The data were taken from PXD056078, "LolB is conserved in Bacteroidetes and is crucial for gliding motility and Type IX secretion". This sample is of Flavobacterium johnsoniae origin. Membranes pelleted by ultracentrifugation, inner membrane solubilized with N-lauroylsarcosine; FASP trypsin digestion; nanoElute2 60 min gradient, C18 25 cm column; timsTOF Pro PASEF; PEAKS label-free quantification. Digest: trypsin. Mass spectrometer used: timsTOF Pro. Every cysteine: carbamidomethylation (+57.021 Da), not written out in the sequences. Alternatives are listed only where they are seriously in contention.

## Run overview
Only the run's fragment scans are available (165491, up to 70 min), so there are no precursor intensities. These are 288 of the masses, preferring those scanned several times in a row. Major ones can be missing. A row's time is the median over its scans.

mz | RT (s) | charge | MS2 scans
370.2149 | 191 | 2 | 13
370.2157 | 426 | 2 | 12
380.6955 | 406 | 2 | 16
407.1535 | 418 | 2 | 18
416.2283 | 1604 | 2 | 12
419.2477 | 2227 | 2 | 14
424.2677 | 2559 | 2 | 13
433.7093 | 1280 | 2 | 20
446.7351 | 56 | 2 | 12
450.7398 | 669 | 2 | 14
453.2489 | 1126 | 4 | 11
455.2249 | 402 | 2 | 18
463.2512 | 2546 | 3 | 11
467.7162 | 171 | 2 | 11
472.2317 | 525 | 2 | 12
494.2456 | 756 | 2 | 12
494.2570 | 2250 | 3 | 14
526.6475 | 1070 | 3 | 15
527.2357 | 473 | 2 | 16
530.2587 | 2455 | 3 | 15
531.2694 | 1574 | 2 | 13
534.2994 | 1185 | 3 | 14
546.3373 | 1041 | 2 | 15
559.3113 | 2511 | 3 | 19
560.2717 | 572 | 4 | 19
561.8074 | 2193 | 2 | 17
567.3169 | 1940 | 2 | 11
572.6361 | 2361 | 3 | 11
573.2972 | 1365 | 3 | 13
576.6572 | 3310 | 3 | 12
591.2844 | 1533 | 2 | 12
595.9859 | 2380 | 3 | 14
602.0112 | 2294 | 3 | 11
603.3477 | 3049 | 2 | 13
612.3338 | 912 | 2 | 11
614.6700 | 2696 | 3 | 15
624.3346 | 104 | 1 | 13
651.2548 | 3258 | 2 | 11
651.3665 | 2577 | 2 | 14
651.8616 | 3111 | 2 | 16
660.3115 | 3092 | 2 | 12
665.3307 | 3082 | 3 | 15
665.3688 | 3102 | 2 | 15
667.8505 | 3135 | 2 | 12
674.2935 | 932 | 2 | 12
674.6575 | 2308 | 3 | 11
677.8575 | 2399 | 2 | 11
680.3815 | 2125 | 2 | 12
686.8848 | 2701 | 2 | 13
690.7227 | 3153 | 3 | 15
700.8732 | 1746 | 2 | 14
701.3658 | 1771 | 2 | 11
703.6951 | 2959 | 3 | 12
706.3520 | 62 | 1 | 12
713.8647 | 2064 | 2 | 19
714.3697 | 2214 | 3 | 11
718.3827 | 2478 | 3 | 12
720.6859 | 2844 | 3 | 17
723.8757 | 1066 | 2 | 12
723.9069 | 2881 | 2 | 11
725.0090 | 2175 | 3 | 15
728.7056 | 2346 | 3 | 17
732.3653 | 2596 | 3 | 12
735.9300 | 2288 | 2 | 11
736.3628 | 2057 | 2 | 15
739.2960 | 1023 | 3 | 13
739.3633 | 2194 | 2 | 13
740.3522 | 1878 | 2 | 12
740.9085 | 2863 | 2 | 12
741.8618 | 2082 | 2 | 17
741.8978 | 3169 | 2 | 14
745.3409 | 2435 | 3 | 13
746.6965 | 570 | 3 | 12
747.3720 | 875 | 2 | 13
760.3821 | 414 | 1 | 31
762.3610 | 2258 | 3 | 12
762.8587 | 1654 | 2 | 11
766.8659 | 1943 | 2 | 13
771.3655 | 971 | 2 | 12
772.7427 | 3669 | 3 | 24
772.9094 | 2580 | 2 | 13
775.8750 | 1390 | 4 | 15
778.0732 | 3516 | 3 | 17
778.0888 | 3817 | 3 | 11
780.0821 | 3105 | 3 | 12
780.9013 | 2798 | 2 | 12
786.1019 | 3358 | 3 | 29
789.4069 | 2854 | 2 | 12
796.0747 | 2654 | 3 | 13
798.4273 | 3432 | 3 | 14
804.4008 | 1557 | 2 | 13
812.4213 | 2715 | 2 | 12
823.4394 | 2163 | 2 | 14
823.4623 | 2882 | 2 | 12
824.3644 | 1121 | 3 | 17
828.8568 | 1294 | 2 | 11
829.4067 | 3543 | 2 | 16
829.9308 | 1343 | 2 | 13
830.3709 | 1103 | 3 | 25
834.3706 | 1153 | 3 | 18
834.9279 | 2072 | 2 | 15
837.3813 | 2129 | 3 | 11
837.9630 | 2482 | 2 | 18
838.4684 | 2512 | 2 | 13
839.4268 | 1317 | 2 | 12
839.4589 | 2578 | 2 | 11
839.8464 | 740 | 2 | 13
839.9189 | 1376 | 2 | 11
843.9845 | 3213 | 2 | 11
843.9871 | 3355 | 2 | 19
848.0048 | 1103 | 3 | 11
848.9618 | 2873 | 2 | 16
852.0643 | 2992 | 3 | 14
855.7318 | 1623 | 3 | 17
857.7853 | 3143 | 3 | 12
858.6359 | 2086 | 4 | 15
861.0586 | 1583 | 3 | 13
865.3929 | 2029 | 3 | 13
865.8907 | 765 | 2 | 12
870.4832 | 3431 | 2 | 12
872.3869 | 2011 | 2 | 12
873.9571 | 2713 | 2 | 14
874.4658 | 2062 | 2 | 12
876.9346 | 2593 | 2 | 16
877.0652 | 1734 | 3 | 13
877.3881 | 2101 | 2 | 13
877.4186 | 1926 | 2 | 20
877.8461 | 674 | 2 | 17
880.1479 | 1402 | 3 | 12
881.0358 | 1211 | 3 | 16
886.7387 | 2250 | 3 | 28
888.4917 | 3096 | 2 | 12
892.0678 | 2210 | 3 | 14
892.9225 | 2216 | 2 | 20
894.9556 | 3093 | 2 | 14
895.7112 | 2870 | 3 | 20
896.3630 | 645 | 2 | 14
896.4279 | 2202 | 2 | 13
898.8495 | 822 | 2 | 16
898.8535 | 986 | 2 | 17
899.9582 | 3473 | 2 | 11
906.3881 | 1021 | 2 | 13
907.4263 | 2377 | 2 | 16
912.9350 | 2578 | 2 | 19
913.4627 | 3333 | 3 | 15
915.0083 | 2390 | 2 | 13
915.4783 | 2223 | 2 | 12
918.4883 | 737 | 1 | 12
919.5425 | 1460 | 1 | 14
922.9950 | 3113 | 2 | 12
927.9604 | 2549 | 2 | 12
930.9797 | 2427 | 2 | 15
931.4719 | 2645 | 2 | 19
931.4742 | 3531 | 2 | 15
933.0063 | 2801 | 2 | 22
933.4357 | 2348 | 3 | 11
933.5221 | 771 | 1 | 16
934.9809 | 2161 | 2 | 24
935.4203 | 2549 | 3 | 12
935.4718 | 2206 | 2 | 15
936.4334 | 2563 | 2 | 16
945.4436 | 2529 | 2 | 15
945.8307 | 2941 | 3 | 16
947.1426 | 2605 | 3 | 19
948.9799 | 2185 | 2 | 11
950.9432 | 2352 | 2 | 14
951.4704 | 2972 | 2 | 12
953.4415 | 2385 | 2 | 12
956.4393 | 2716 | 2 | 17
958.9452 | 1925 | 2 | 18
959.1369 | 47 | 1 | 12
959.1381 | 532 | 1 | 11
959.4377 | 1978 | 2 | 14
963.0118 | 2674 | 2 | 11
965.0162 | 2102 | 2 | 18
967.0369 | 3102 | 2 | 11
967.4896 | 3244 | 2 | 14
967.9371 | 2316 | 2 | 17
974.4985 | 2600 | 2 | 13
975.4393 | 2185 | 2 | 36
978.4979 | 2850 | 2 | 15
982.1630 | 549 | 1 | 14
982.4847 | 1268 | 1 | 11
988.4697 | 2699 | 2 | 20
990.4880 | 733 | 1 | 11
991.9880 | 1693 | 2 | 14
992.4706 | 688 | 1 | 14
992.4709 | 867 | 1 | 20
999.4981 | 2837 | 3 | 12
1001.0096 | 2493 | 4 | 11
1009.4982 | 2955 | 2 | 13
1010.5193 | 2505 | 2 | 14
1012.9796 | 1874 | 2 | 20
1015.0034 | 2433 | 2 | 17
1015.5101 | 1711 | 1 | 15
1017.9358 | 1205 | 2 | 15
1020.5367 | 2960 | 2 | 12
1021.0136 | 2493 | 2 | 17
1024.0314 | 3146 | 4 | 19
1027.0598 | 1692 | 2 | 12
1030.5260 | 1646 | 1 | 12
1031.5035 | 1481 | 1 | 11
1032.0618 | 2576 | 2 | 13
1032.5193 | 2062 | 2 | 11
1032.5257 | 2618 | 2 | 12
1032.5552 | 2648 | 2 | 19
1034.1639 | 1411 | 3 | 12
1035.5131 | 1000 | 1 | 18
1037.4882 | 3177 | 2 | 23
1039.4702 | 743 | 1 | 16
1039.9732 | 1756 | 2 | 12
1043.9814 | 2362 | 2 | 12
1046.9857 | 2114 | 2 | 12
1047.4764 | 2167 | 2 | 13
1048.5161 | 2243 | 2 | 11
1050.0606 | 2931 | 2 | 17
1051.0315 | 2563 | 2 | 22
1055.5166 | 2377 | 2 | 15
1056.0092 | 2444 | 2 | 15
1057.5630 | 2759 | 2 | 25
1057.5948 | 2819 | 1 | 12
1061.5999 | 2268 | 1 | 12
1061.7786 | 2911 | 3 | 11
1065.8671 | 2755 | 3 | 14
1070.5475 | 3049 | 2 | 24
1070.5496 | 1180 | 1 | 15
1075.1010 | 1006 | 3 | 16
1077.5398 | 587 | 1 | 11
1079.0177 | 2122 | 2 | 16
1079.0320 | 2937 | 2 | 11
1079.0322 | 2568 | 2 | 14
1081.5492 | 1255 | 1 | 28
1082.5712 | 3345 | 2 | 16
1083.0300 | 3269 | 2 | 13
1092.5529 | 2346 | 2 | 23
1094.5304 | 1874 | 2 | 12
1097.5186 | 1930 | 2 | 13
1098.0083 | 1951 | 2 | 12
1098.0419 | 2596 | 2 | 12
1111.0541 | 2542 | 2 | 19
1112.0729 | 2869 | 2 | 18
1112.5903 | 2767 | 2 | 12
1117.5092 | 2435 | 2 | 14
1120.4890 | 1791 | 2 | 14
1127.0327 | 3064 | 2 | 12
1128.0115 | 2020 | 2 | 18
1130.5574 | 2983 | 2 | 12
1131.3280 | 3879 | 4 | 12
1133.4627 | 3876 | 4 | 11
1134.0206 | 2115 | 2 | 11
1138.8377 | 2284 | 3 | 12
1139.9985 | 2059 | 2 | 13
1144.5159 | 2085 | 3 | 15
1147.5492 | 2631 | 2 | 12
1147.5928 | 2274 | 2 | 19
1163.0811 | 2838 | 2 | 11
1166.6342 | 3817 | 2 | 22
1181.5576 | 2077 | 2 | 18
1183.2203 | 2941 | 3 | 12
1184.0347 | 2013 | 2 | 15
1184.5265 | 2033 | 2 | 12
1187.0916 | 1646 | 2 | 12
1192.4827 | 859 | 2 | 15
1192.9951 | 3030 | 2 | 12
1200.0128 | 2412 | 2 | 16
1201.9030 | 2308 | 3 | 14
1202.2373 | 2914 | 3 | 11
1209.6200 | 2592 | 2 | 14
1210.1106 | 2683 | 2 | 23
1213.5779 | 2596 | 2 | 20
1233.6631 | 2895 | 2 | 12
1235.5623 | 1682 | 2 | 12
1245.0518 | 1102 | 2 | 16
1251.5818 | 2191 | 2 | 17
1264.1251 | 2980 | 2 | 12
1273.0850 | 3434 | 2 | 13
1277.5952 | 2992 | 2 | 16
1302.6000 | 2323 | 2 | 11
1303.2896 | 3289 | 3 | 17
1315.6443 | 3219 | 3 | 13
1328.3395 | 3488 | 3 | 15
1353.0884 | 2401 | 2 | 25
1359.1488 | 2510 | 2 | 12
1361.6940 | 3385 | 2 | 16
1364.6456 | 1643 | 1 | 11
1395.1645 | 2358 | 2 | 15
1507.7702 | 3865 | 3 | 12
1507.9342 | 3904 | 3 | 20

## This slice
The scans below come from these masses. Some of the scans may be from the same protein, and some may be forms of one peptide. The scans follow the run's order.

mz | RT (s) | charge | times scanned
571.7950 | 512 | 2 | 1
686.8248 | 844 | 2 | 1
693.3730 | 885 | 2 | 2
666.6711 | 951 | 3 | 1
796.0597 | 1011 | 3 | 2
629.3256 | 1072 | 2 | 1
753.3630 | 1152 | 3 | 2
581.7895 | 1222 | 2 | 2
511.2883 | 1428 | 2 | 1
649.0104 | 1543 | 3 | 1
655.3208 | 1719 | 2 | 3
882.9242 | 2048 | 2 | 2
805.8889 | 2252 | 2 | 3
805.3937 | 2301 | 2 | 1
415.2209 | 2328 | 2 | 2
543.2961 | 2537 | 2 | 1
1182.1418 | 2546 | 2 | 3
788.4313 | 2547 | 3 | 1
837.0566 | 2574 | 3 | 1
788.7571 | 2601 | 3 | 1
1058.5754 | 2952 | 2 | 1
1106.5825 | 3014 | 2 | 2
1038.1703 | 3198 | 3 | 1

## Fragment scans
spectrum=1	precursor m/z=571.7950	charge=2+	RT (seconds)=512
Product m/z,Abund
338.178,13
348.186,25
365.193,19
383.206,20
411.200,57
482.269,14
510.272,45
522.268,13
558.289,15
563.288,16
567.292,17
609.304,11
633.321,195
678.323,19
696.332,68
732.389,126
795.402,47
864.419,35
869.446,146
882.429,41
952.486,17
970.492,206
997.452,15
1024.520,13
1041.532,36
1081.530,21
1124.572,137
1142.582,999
First choice: TATHVGEVSNK
Certainty: firm
Annotated peaks:
- 348.186: y3
- 383.206: a4
- 411.200: b4
- 482.269: a5
- 510.272: b5
- 558.289: y5-H2O
- 563.288: prec-NH3++
- 567.292: b6
- 633.321: y6
- 678.323: b7-H2O
- 696.332: b7
- 732.389: y7
- 795.402: b8
- 864.419: b9-H2O
- 869.446: y8
- 882.429: b9
- 952.486: y9-H2O
- 970.492: y9
- 1024.520: y10-NH3
- 1041.532: y10
- 1142.582: prec

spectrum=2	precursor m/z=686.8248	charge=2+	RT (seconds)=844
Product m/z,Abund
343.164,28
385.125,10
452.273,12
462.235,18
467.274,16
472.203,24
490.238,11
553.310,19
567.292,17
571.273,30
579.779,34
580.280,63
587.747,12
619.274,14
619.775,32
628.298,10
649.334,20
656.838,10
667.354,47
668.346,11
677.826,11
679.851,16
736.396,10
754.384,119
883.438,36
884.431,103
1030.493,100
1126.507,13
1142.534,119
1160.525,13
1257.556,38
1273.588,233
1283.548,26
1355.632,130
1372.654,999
First choice: VDQFESNSYKR
Certainty: firm
Annotated peaks:
- 343.164: b3
- 462.235: a4
- 490.238: b4
- 553.310: y4
- 571.273: y9-NH3++
- 579.779: y9++
- 619.274: b5
- 628.298: y10-H2O++
- 649.334: y5-H2O
- 667.354: y5
- 677.826: prec-H2O++
- 754.384: y6
- 883.438: y7
- 1030.493: y8
- 1273.588: y10
- 1372.654: prec

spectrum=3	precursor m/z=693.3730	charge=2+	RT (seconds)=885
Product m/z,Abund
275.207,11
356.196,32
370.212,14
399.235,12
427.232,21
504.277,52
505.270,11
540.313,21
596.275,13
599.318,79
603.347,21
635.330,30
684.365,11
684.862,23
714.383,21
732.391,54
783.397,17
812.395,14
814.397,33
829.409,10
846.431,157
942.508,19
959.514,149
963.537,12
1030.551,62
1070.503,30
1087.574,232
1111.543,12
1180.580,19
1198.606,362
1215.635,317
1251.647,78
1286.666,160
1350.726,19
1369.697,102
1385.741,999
First choice: VAQGALNEVNDKK
Certainty: firm
Annotated peaks:
- 275.207: y2
- 356.196: b4
- 399.235: a5
- 427.232: b5
- 504.277: y4
- 540.313: b6
- 599.318: y11-H2O++
- 603.347: y5
- 635.330: y12-NH3++
- 684.365: prec-H2O++
- 684.862: prec-NH3++
- 714.383: y6-H2O
- 732.391: y6
- 783.397: b8
- 829.409: y7-NH3
- 846.431: y7
- 959.514: y8
- 1030.551: y9
- 1087.574: y10
- 1111.543: b11
- 1198.606: y11-NH3
- 1215.635: y11
- 1286.666: y12
- 1385.741: prec

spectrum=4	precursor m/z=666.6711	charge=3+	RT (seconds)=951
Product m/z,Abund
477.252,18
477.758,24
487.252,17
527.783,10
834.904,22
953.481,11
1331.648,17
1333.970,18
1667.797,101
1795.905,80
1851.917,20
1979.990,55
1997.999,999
First choice: TTKPESWNTPSGPKPENK
Certainty: good
Annotated peaks:
- 477.252: y9++
- 487.252: y4
- 527.783: y10++
- 1667.797: y15
- 1795.905: y16
- 1851.917: b17
- 1997.999: prec

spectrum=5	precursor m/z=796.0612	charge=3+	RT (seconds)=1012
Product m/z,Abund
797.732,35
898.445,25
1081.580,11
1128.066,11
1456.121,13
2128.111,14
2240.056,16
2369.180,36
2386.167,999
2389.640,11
First choice: METTKPESWNTPSGPKPENKK
Certainty: tentative
Annotated peaks:
- 898.445: y16++
- 1081.580: y10
- 1128.066: y20++
- 2240.056: b20
- 2386.167: prec

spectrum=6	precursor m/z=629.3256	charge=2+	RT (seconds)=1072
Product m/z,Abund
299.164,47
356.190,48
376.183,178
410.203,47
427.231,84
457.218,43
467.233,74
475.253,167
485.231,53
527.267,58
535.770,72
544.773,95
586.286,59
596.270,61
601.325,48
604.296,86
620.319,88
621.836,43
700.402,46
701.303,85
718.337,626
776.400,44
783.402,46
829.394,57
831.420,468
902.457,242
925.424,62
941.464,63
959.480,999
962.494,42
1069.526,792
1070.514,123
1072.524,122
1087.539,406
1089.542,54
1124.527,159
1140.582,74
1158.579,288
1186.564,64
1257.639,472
Against scan 3, this peptide measures about 128.09 Da lighter. Shared peaks include scan 3's b4, b5 and b8. Shifted by that mass: scan 3's y4 to 376.183 (y3 here), y5 to 475.253 (y4 here), y6 to 604.296 (y5 here), y7 to 718.337 (y6 here), y8 to 831.420 (y7 here).
First choice: VAQGALNEVNDK
Certainty: firm
Annotated peaks:
- 356.190: b4
- 376.183: y3
- 410.203: b5-NH3
- 427.231: b5
- 475.253: y4
- 586.286: y5-H2O
- 604.296: y5
- 620.319: prec-H2O++
- 701.303: y6-NH3
- 718.337: y6
- 783.402: b8
- 831.420: y7
- 902.457: y8
- 941.464: y9-H2O
- 959.480: y9
- 1069.526: y10-H2O
- 1070.514: y10-NH3
- 1087.539: y10
- 1158.579: y11
- 1257.639: prec

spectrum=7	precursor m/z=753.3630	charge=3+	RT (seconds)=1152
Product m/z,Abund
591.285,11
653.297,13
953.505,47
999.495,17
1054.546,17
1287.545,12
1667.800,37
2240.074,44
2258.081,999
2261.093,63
First choice: METTKPESWNTPSGPKPENK
Certainty: tentative
Annotated peaks:
- 591.285: b5
- 653.297: b11++
- 953.505: y9
- 999.495: y18++
- 1054.546: y10
- 1287.545: b11-H2O
- 1667.800: y15
- 2258.081: prec

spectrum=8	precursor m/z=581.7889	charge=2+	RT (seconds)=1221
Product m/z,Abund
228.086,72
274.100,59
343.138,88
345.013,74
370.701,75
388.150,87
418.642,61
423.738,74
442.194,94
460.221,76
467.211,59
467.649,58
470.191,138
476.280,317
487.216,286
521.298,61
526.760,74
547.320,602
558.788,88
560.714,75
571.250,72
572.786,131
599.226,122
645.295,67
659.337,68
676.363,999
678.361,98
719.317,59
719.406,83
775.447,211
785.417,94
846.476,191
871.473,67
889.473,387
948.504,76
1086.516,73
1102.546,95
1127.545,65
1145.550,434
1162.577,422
First choice: SGENVEASLTR
Certainty: firm
Annotated peaks:
- 274.100: b3
- 388.150: b4
- 470.191: b5-NH3
- 476.280: y4
- 487.216: b5
- 547.320: y5
- 572.786: prec-H2O++
- 599.226: b6-NH3
- 659.337: y6-NH3
- 676.363: y6
- 871.473: y8-H2O
- 889.473: y8
- 1162.577: prec

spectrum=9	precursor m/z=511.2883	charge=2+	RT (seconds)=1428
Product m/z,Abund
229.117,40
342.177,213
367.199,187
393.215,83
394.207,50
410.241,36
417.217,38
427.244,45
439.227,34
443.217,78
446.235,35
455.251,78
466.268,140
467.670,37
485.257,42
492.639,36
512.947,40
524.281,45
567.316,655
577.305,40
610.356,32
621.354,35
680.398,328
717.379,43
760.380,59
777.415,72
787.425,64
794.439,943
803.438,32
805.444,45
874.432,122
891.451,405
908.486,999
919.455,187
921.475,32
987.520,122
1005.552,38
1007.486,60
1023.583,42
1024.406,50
First choice: INNITVGYK
Certainty: firm
Annotated peaks:
- 342.177: b3
- 367.199: y3
- 446.235: y8-NH3++
- 466.268: y4
- 567.316: y5
- 680.398: y6
- 777.415: y7-NH3
- 794.439: y7
- 891.451: y8-NH3
- 908.486: y8

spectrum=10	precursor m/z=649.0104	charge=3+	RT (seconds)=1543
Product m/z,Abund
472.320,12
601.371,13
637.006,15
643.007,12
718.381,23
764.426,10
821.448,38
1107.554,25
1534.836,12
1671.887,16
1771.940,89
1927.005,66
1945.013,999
First choice: TATHVGEVSNKGYEIALR
Certainty: good
Annotated peaks:
- 472.320: y4
- 601.371: y5
- 643.007: prec-H2O+++
- 718.381: y13++
- 764.426: y6
- 821.448: y7
- 1107.554: b11-NH3
- 1534.836: y14
- 1671.887: y15
- 1945.013: prec

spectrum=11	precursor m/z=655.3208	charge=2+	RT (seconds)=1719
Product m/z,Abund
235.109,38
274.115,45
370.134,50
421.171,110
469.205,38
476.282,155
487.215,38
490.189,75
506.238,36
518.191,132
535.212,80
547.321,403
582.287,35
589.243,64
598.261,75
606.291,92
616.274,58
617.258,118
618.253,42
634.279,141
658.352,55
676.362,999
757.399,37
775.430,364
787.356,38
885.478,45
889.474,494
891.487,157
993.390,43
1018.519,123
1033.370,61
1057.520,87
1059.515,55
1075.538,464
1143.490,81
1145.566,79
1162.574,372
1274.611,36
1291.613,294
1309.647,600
Against scan 8, this peptide measures about 147.06 Da heavier. Recurring here: scan 8's y4, y5, y6 and y8. Shifted by that mass: scan 8's b3 to 421.171 (b4 here), b4 to 535.212 (b5 here), b5 to 634.279 (b6 here).
First choice: FSGENVEASLTR
Certainty: firm
Annotated peaks:
- 235.109: b2
- 274.115: b3-H2O
- 421.171: b4
- 476.282: y4
- 518.191: b5-NH3
- 535.212: b5
- 547.321: y5
- 606.291: a6
- 616.274: b6-H2O
- 617.258: b6-NH3
- 634.279: b6
- 658.352: y6-H2O
- 676.362: y6
- 775.430: y7
- 889.474: y8
- 1018.519: y9
- 1057.520: y10-H2O
- 1075.538: y10
- 1162.574: y11

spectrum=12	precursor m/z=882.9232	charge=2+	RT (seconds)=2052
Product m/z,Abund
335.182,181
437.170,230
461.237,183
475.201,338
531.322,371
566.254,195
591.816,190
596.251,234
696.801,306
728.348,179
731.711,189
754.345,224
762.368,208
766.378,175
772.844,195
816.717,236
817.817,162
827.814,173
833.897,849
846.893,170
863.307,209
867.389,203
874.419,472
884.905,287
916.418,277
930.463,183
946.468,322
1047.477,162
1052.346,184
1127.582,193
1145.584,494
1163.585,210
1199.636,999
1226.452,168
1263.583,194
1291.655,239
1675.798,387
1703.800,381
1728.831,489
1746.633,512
First choice: none found

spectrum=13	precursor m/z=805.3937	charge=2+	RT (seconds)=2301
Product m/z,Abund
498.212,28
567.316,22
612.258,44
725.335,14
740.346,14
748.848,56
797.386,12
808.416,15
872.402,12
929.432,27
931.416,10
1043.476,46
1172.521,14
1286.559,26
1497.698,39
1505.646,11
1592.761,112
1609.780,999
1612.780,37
First choice: LPLNENGFINYCR
Certainty: firm
Annotated peaks:
- 498.212: y3
- 567.316: b5
- 612.258: y4
- 725.335: y5
- 740.346: y12-NH3++
- 748.848: y12++
- 872.402: y6
- 929.432: y7
- 1043.476: y8
- 1172.521: y9
- 1286.559: y10
- 1609.780: prec

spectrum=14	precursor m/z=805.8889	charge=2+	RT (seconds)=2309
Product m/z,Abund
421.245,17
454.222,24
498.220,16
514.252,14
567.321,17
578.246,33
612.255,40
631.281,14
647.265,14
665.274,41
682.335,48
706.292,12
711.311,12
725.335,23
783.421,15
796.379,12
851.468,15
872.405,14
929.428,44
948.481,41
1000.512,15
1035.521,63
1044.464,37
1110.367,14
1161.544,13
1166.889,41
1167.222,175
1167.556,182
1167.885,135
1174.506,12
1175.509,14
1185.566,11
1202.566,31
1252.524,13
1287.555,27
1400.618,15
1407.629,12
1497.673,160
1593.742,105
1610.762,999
Compared with scan 13, this peptide measures about 0.99 Da heavier. The peaks in common include that scan's b5, y3, y4, y5, y6 and y7. Shifted by that mass: scan 13's y8 to 1044.464, y10 to 1287.555.
First choice: LPLNEN[Deamidated]GFINYCR
Certainty: firm
Annotated peaks:
- 421.245: b4-NH3
- 498.220: y3
- 567.321: b5
- 578.246: y9-H2O++
- 612.255: y4
- 682.335: b6
- 725.335: y5
- 872.405: y6
- 929.428: y7
- 1044.464: y8
- 1287.555: y10
- 1400.618: y11
- 1497.673: y12
- 1610.762: prec

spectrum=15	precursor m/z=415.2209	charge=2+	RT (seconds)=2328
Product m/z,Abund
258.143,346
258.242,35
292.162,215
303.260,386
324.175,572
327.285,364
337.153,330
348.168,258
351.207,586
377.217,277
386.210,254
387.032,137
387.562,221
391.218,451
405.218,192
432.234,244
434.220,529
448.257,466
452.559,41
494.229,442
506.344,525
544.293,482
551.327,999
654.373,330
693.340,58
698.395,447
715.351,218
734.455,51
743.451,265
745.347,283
First choice: MFSIGFK
Certainty: good
Annotated peaks:
- 258.143: int SIG
- 351.207: y3
- 551.327: y5
- 698.395: y6

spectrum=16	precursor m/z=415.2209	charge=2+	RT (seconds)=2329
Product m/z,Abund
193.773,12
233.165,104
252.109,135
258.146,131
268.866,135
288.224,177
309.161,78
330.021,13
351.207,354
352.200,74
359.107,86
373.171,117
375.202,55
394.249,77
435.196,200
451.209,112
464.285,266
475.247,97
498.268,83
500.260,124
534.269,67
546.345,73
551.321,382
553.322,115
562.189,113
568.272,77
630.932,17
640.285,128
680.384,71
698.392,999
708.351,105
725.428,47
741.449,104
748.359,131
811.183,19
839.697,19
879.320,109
Same precursor as scan 15 and at about the same time. Recurring here: that scan's y3, y5 and y6.
First choice: MFSIGFK
Certainty: firm
Annotated peaks:
- 258.146: int SIG
- 351.207: y3
- 464.285: y4
- 551.321: y5
- 680.384: y6-H2O
- 698.392: y6

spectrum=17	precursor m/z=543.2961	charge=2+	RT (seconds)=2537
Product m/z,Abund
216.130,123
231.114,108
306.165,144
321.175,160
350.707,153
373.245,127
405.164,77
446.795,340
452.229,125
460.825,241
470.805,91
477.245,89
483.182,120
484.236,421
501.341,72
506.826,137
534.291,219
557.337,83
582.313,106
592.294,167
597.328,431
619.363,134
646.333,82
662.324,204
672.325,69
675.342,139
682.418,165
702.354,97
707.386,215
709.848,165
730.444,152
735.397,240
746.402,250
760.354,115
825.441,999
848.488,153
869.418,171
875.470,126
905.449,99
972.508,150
First choice: LFDLIYSSK
Certainty: good
Annotated peaks:
- 321.175: y3
- 484.236: y4
- 534.291: prec-H2O++
- 597.328: y5
- 825.441: y7
- 972.508: y8

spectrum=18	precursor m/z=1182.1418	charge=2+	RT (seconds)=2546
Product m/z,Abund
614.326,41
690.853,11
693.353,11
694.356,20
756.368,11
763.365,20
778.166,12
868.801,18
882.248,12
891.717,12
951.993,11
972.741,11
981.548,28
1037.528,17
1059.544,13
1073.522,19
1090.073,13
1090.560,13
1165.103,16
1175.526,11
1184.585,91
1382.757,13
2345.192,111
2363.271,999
First choice: LASLNNPSIAPIVAGNLGNGQNTK
Certainty: tentative
Annotated peaks:
- 693.353: b7-NH3
- 981.548: b10
- 1073.522: y11
- 1090.073: y22++
- 1382.757: y14
- 2363.271: prec

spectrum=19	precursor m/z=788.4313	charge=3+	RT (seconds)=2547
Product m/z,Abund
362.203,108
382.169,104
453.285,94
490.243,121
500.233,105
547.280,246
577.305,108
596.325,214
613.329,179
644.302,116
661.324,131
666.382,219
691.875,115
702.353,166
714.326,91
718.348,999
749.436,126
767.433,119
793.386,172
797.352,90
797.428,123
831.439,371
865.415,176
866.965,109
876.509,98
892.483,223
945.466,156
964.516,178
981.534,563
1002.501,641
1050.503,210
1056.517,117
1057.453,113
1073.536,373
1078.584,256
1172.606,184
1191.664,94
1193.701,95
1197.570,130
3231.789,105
First choice: LASLNNPSIAPIVAGNLGNGQNTK
Certainty: firm
Annotated peaks:
- 362.203: y3
- 547.280: y5
- 613.329: b6
- 644.302: y6-NH3
- 661.324: y6
- 691.875: y14++
- 718.348: y7
- 797.428: b8
- 831.439: y8
- 866.965: y18-H2O++
- 892.483: b9-H2O
- 945.466: y9
- 964.516: b10-NH3
- 981.534: b10
- 1002.501: y10
- 1056.517: y11-NH3
- 1073.536: y11
- 1078.584: b11
- 1172.606: y12
- 1191.664: b12

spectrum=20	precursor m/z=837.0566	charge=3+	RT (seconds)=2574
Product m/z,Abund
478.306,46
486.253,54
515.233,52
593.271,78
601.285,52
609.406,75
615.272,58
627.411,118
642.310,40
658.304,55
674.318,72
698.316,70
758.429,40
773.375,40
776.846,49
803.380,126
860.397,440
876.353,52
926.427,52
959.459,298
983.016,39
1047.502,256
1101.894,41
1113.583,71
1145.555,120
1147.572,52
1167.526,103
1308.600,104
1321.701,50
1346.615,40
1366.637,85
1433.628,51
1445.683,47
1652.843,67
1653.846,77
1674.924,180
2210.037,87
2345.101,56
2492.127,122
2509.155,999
First choice: WDDKINDNLSYWVGGNFSHNK
Certainty: good
Annotated peaks:
- 601.285: b10++
- 698.316: y12++
- 803.380: y7
- 860.397: y8
- 926.427: y16++
- 959.459: y9
- 1145.555: y10
- 1308.600: y11
- 1346.615: b11-H2O
- 2509.155: prec

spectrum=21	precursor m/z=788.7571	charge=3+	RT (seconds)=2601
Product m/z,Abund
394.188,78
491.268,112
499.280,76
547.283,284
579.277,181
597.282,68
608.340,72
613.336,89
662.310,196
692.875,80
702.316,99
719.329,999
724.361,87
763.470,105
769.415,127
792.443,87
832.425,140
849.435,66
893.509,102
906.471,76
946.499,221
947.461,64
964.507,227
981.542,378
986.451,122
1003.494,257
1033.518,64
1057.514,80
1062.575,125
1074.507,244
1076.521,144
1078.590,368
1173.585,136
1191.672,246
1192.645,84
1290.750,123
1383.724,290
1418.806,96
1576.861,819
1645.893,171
Compared with scan 19, the neutral mass is about 0.98 Da heavier. The peaks in common include scan 19's b6, b10, b11, b12 and y5. Moved by the same mass: scan 19's y6 to 662.310, y7 to 719.329, y8 to 832.425, y10 to 1003.494, y11 to 1074.507.
First choice: LASLNNPSIAPIVAGNLGN[Deamidated]GQNTK
Certainty: good
Annotated peaks:
- 499.280: b5
- 547.283: y5
- 613.336: b6
- 662.310: y6
- 702.316: y7-NH3
- 719.329: y7
- 832.425: y8
- 964.507: b10-NH3
- 981.542: b10
- 986.451: y10-NH3
- 1003.494: y10
- 1074.507: y11
- 1078.590: b11
- 1173.585: y12
- 1191.672: b12
- 1290.750: b13
- 1383.724: y14
- 1418.806: b15

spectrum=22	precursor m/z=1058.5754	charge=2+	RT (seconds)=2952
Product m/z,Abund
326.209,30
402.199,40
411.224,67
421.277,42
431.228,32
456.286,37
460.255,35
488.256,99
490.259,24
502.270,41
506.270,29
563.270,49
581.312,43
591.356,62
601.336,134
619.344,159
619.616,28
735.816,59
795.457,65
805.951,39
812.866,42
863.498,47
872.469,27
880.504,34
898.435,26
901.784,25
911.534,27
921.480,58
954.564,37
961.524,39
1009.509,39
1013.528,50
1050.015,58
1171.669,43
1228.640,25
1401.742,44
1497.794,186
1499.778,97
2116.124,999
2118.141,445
First choice: YVGSVLPTANYGVTLGLTYK
Certainty: good
Annotated peaks:
- 411.224: y3
- 488.256: b5-H2O
- 506.270: b5
- 601.336: b6-H2O
- 619.344: b6
- 795.457: y7
- 805.951: y15++
- 1228.640: y11
- 1497.794: y14
- 2116.124: prec

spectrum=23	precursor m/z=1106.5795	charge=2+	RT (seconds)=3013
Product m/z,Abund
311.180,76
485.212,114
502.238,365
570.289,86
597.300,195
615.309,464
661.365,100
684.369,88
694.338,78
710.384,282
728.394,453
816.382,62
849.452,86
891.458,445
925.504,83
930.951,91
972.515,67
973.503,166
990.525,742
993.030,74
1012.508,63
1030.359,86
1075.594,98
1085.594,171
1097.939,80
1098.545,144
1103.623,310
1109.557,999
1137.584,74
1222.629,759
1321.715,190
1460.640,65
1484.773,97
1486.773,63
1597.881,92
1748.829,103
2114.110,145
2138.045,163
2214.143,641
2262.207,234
First choice: NTTNAILYVLPYSTSGLTQR
Certainty: good
Annotated peaks:
- 597.300: b6-H2O
- 615.309: b6
- 661.365: y6
- 710.384: b7-H2O
- 728.394: b7
- 849.452: y8
- 891.458: b8
- 972.515: b9-H2O
- 973.503: b9-NH3
- 990.525: b9
- 1012.508: y9
- 1085.594: b10-H2O
- 1103.623: b10
- 1109.557: y10
- 1222.629: y11
- 1321.715: y12
- 1484.773: y13
- 1597.881: y14

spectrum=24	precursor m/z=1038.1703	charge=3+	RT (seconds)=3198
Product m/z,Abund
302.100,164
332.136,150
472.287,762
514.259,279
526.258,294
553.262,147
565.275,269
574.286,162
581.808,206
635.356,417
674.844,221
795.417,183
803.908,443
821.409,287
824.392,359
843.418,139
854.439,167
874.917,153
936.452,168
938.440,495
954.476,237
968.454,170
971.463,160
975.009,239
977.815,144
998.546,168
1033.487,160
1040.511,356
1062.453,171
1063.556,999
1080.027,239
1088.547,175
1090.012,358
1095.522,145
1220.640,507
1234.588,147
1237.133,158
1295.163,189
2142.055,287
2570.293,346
First choice: FSGFSPEALGDGELVTGTQGVELDAYPSLR
Certainty: tentative
Annotated peaks:
- 302.100: int DGE
- 472.287: y4
- 581.808: y10++
- 635.356: y5
- 803.908: y15++
- 821.409: y7
- 936.452: b9
- 1063.556: y9
- 1080.027: y21-H2O++
- 2570.293: y25-NH3

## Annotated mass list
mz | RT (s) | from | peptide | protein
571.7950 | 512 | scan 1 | TATHVGEVSNK | SusC-like TonB-dependent receptor (A5FE36)
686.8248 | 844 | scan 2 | VDQFESNSYKR | Uncharacterized conserved protein YtfP, gamma-glutamylcyclotransferase (GGCT)/AIG2-like family (A0A1M6WXV4)
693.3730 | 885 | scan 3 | VAQGALNEVNDKK | SusC-like TonB-dependent receptor (A5FE36)
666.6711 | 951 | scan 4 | TTKPESWNTPSGPKPENK | TM2 domain-containing membrane protein YozV (A0A1M5R6N3)
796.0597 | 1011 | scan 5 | METTKPESWNTPSGPKPENKK (uncertain) | TM2 domain-containing membrane protein YozV (A0A1M5R6N3), if the peptide is right
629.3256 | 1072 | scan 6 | VAQGALNEVNDK | SusC-like TonB-dependent receptor (A5FE36)
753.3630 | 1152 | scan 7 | METTKPESWNTPSGPKPENK (uncertain) | TM2 domain-containing membrane protein YozV (A0A1M5R6N3), if the peptide is right
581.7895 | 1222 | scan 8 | SGENVEASLTR | SusC-like TonB-dependent receptor (A5FE36)
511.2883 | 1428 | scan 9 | INNITVGYK | SusC-like TonB-dependent receptor (A5FE36)
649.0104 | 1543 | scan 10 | TATHVGEVSNKGYEIALR | SusC-like TonB-dependent receptor (A5FE36)
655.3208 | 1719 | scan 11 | FSGENVEASLTR | SusC-like TonB-dependent receptor (A5FE36)
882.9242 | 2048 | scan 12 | unassigned | -
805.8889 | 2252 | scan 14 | LPLNEN[Deamidated]GFINYCR | SusC-like TonB-dependent receptor (A5FE36)
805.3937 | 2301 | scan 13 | LPLNENGFINYCR | SusC-like TonB-dependent receptor (A5FE36)
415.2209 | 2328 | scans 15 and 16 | MFSIGFK | HTH araC/xylS-type domain-containing protein (A0A1M5SW10)
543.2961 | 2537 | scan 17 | LFDLIYSSK | HTH araC/xylS-type domain-containing protein (A0A1M5SW10)
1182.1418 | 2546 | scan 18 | LASLNNPSIAPIVAGNLGNGQNTK (uncertain) | SusC-like TonB-dependent receptor (A5FE36), if the peptide is right
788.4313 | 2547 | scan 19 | LASLNNPSIAPIVAGNLGNGQNTK | SusC-like TonB-dependent receptor (A5FE36)
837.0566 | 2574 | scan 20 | WDDKINDNLSYWVGGNFSHNK | SusC-like TonB-dependent receptor (A5FE36)
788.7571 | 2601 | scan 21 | LASLNNPSIAPIVAGNLGN[Deamidated]GQNTK | SusC-like TonB-dependent receptor (A5FE36)
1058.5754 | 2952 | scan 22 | YVGSVLPTANYGVTLGLTYK | SusC-like TonB-dependent receptor (A5FE36)
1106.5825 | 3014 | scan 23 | NTTNAILYVLPYSTSGLTQR | SusC-like TonB-dependent receptor (A5FE36)
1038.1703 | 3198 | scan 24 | FSGFSPEALGDGELVTGTQGVELDAYPSLR (uncertain) | SusC-like TonB-dependent receptor (A5FE36), if the peptide is right

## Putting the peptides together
- Scans 1, 3, 6, 8, 9, 10, 11, 13, 14, 19, 20, 21, 22 and 23: 12 peptides of SusC-like TonB-dependent receptor (Fjoh_3525, A5FE36). These scans cover residues 700-758, 761-784, 823-855, 880-891 and 926-947 of its 1000 residues. Scans 18 and 24 may belong here too.
- Scans 15, 16 and 17: 2 peptides of HTH araC/xylS-type domain-containing protein (SAMN05444388_110162, A0A1M5SW10). These scans cover residues 76-82 and 145-153 of its 251 residues.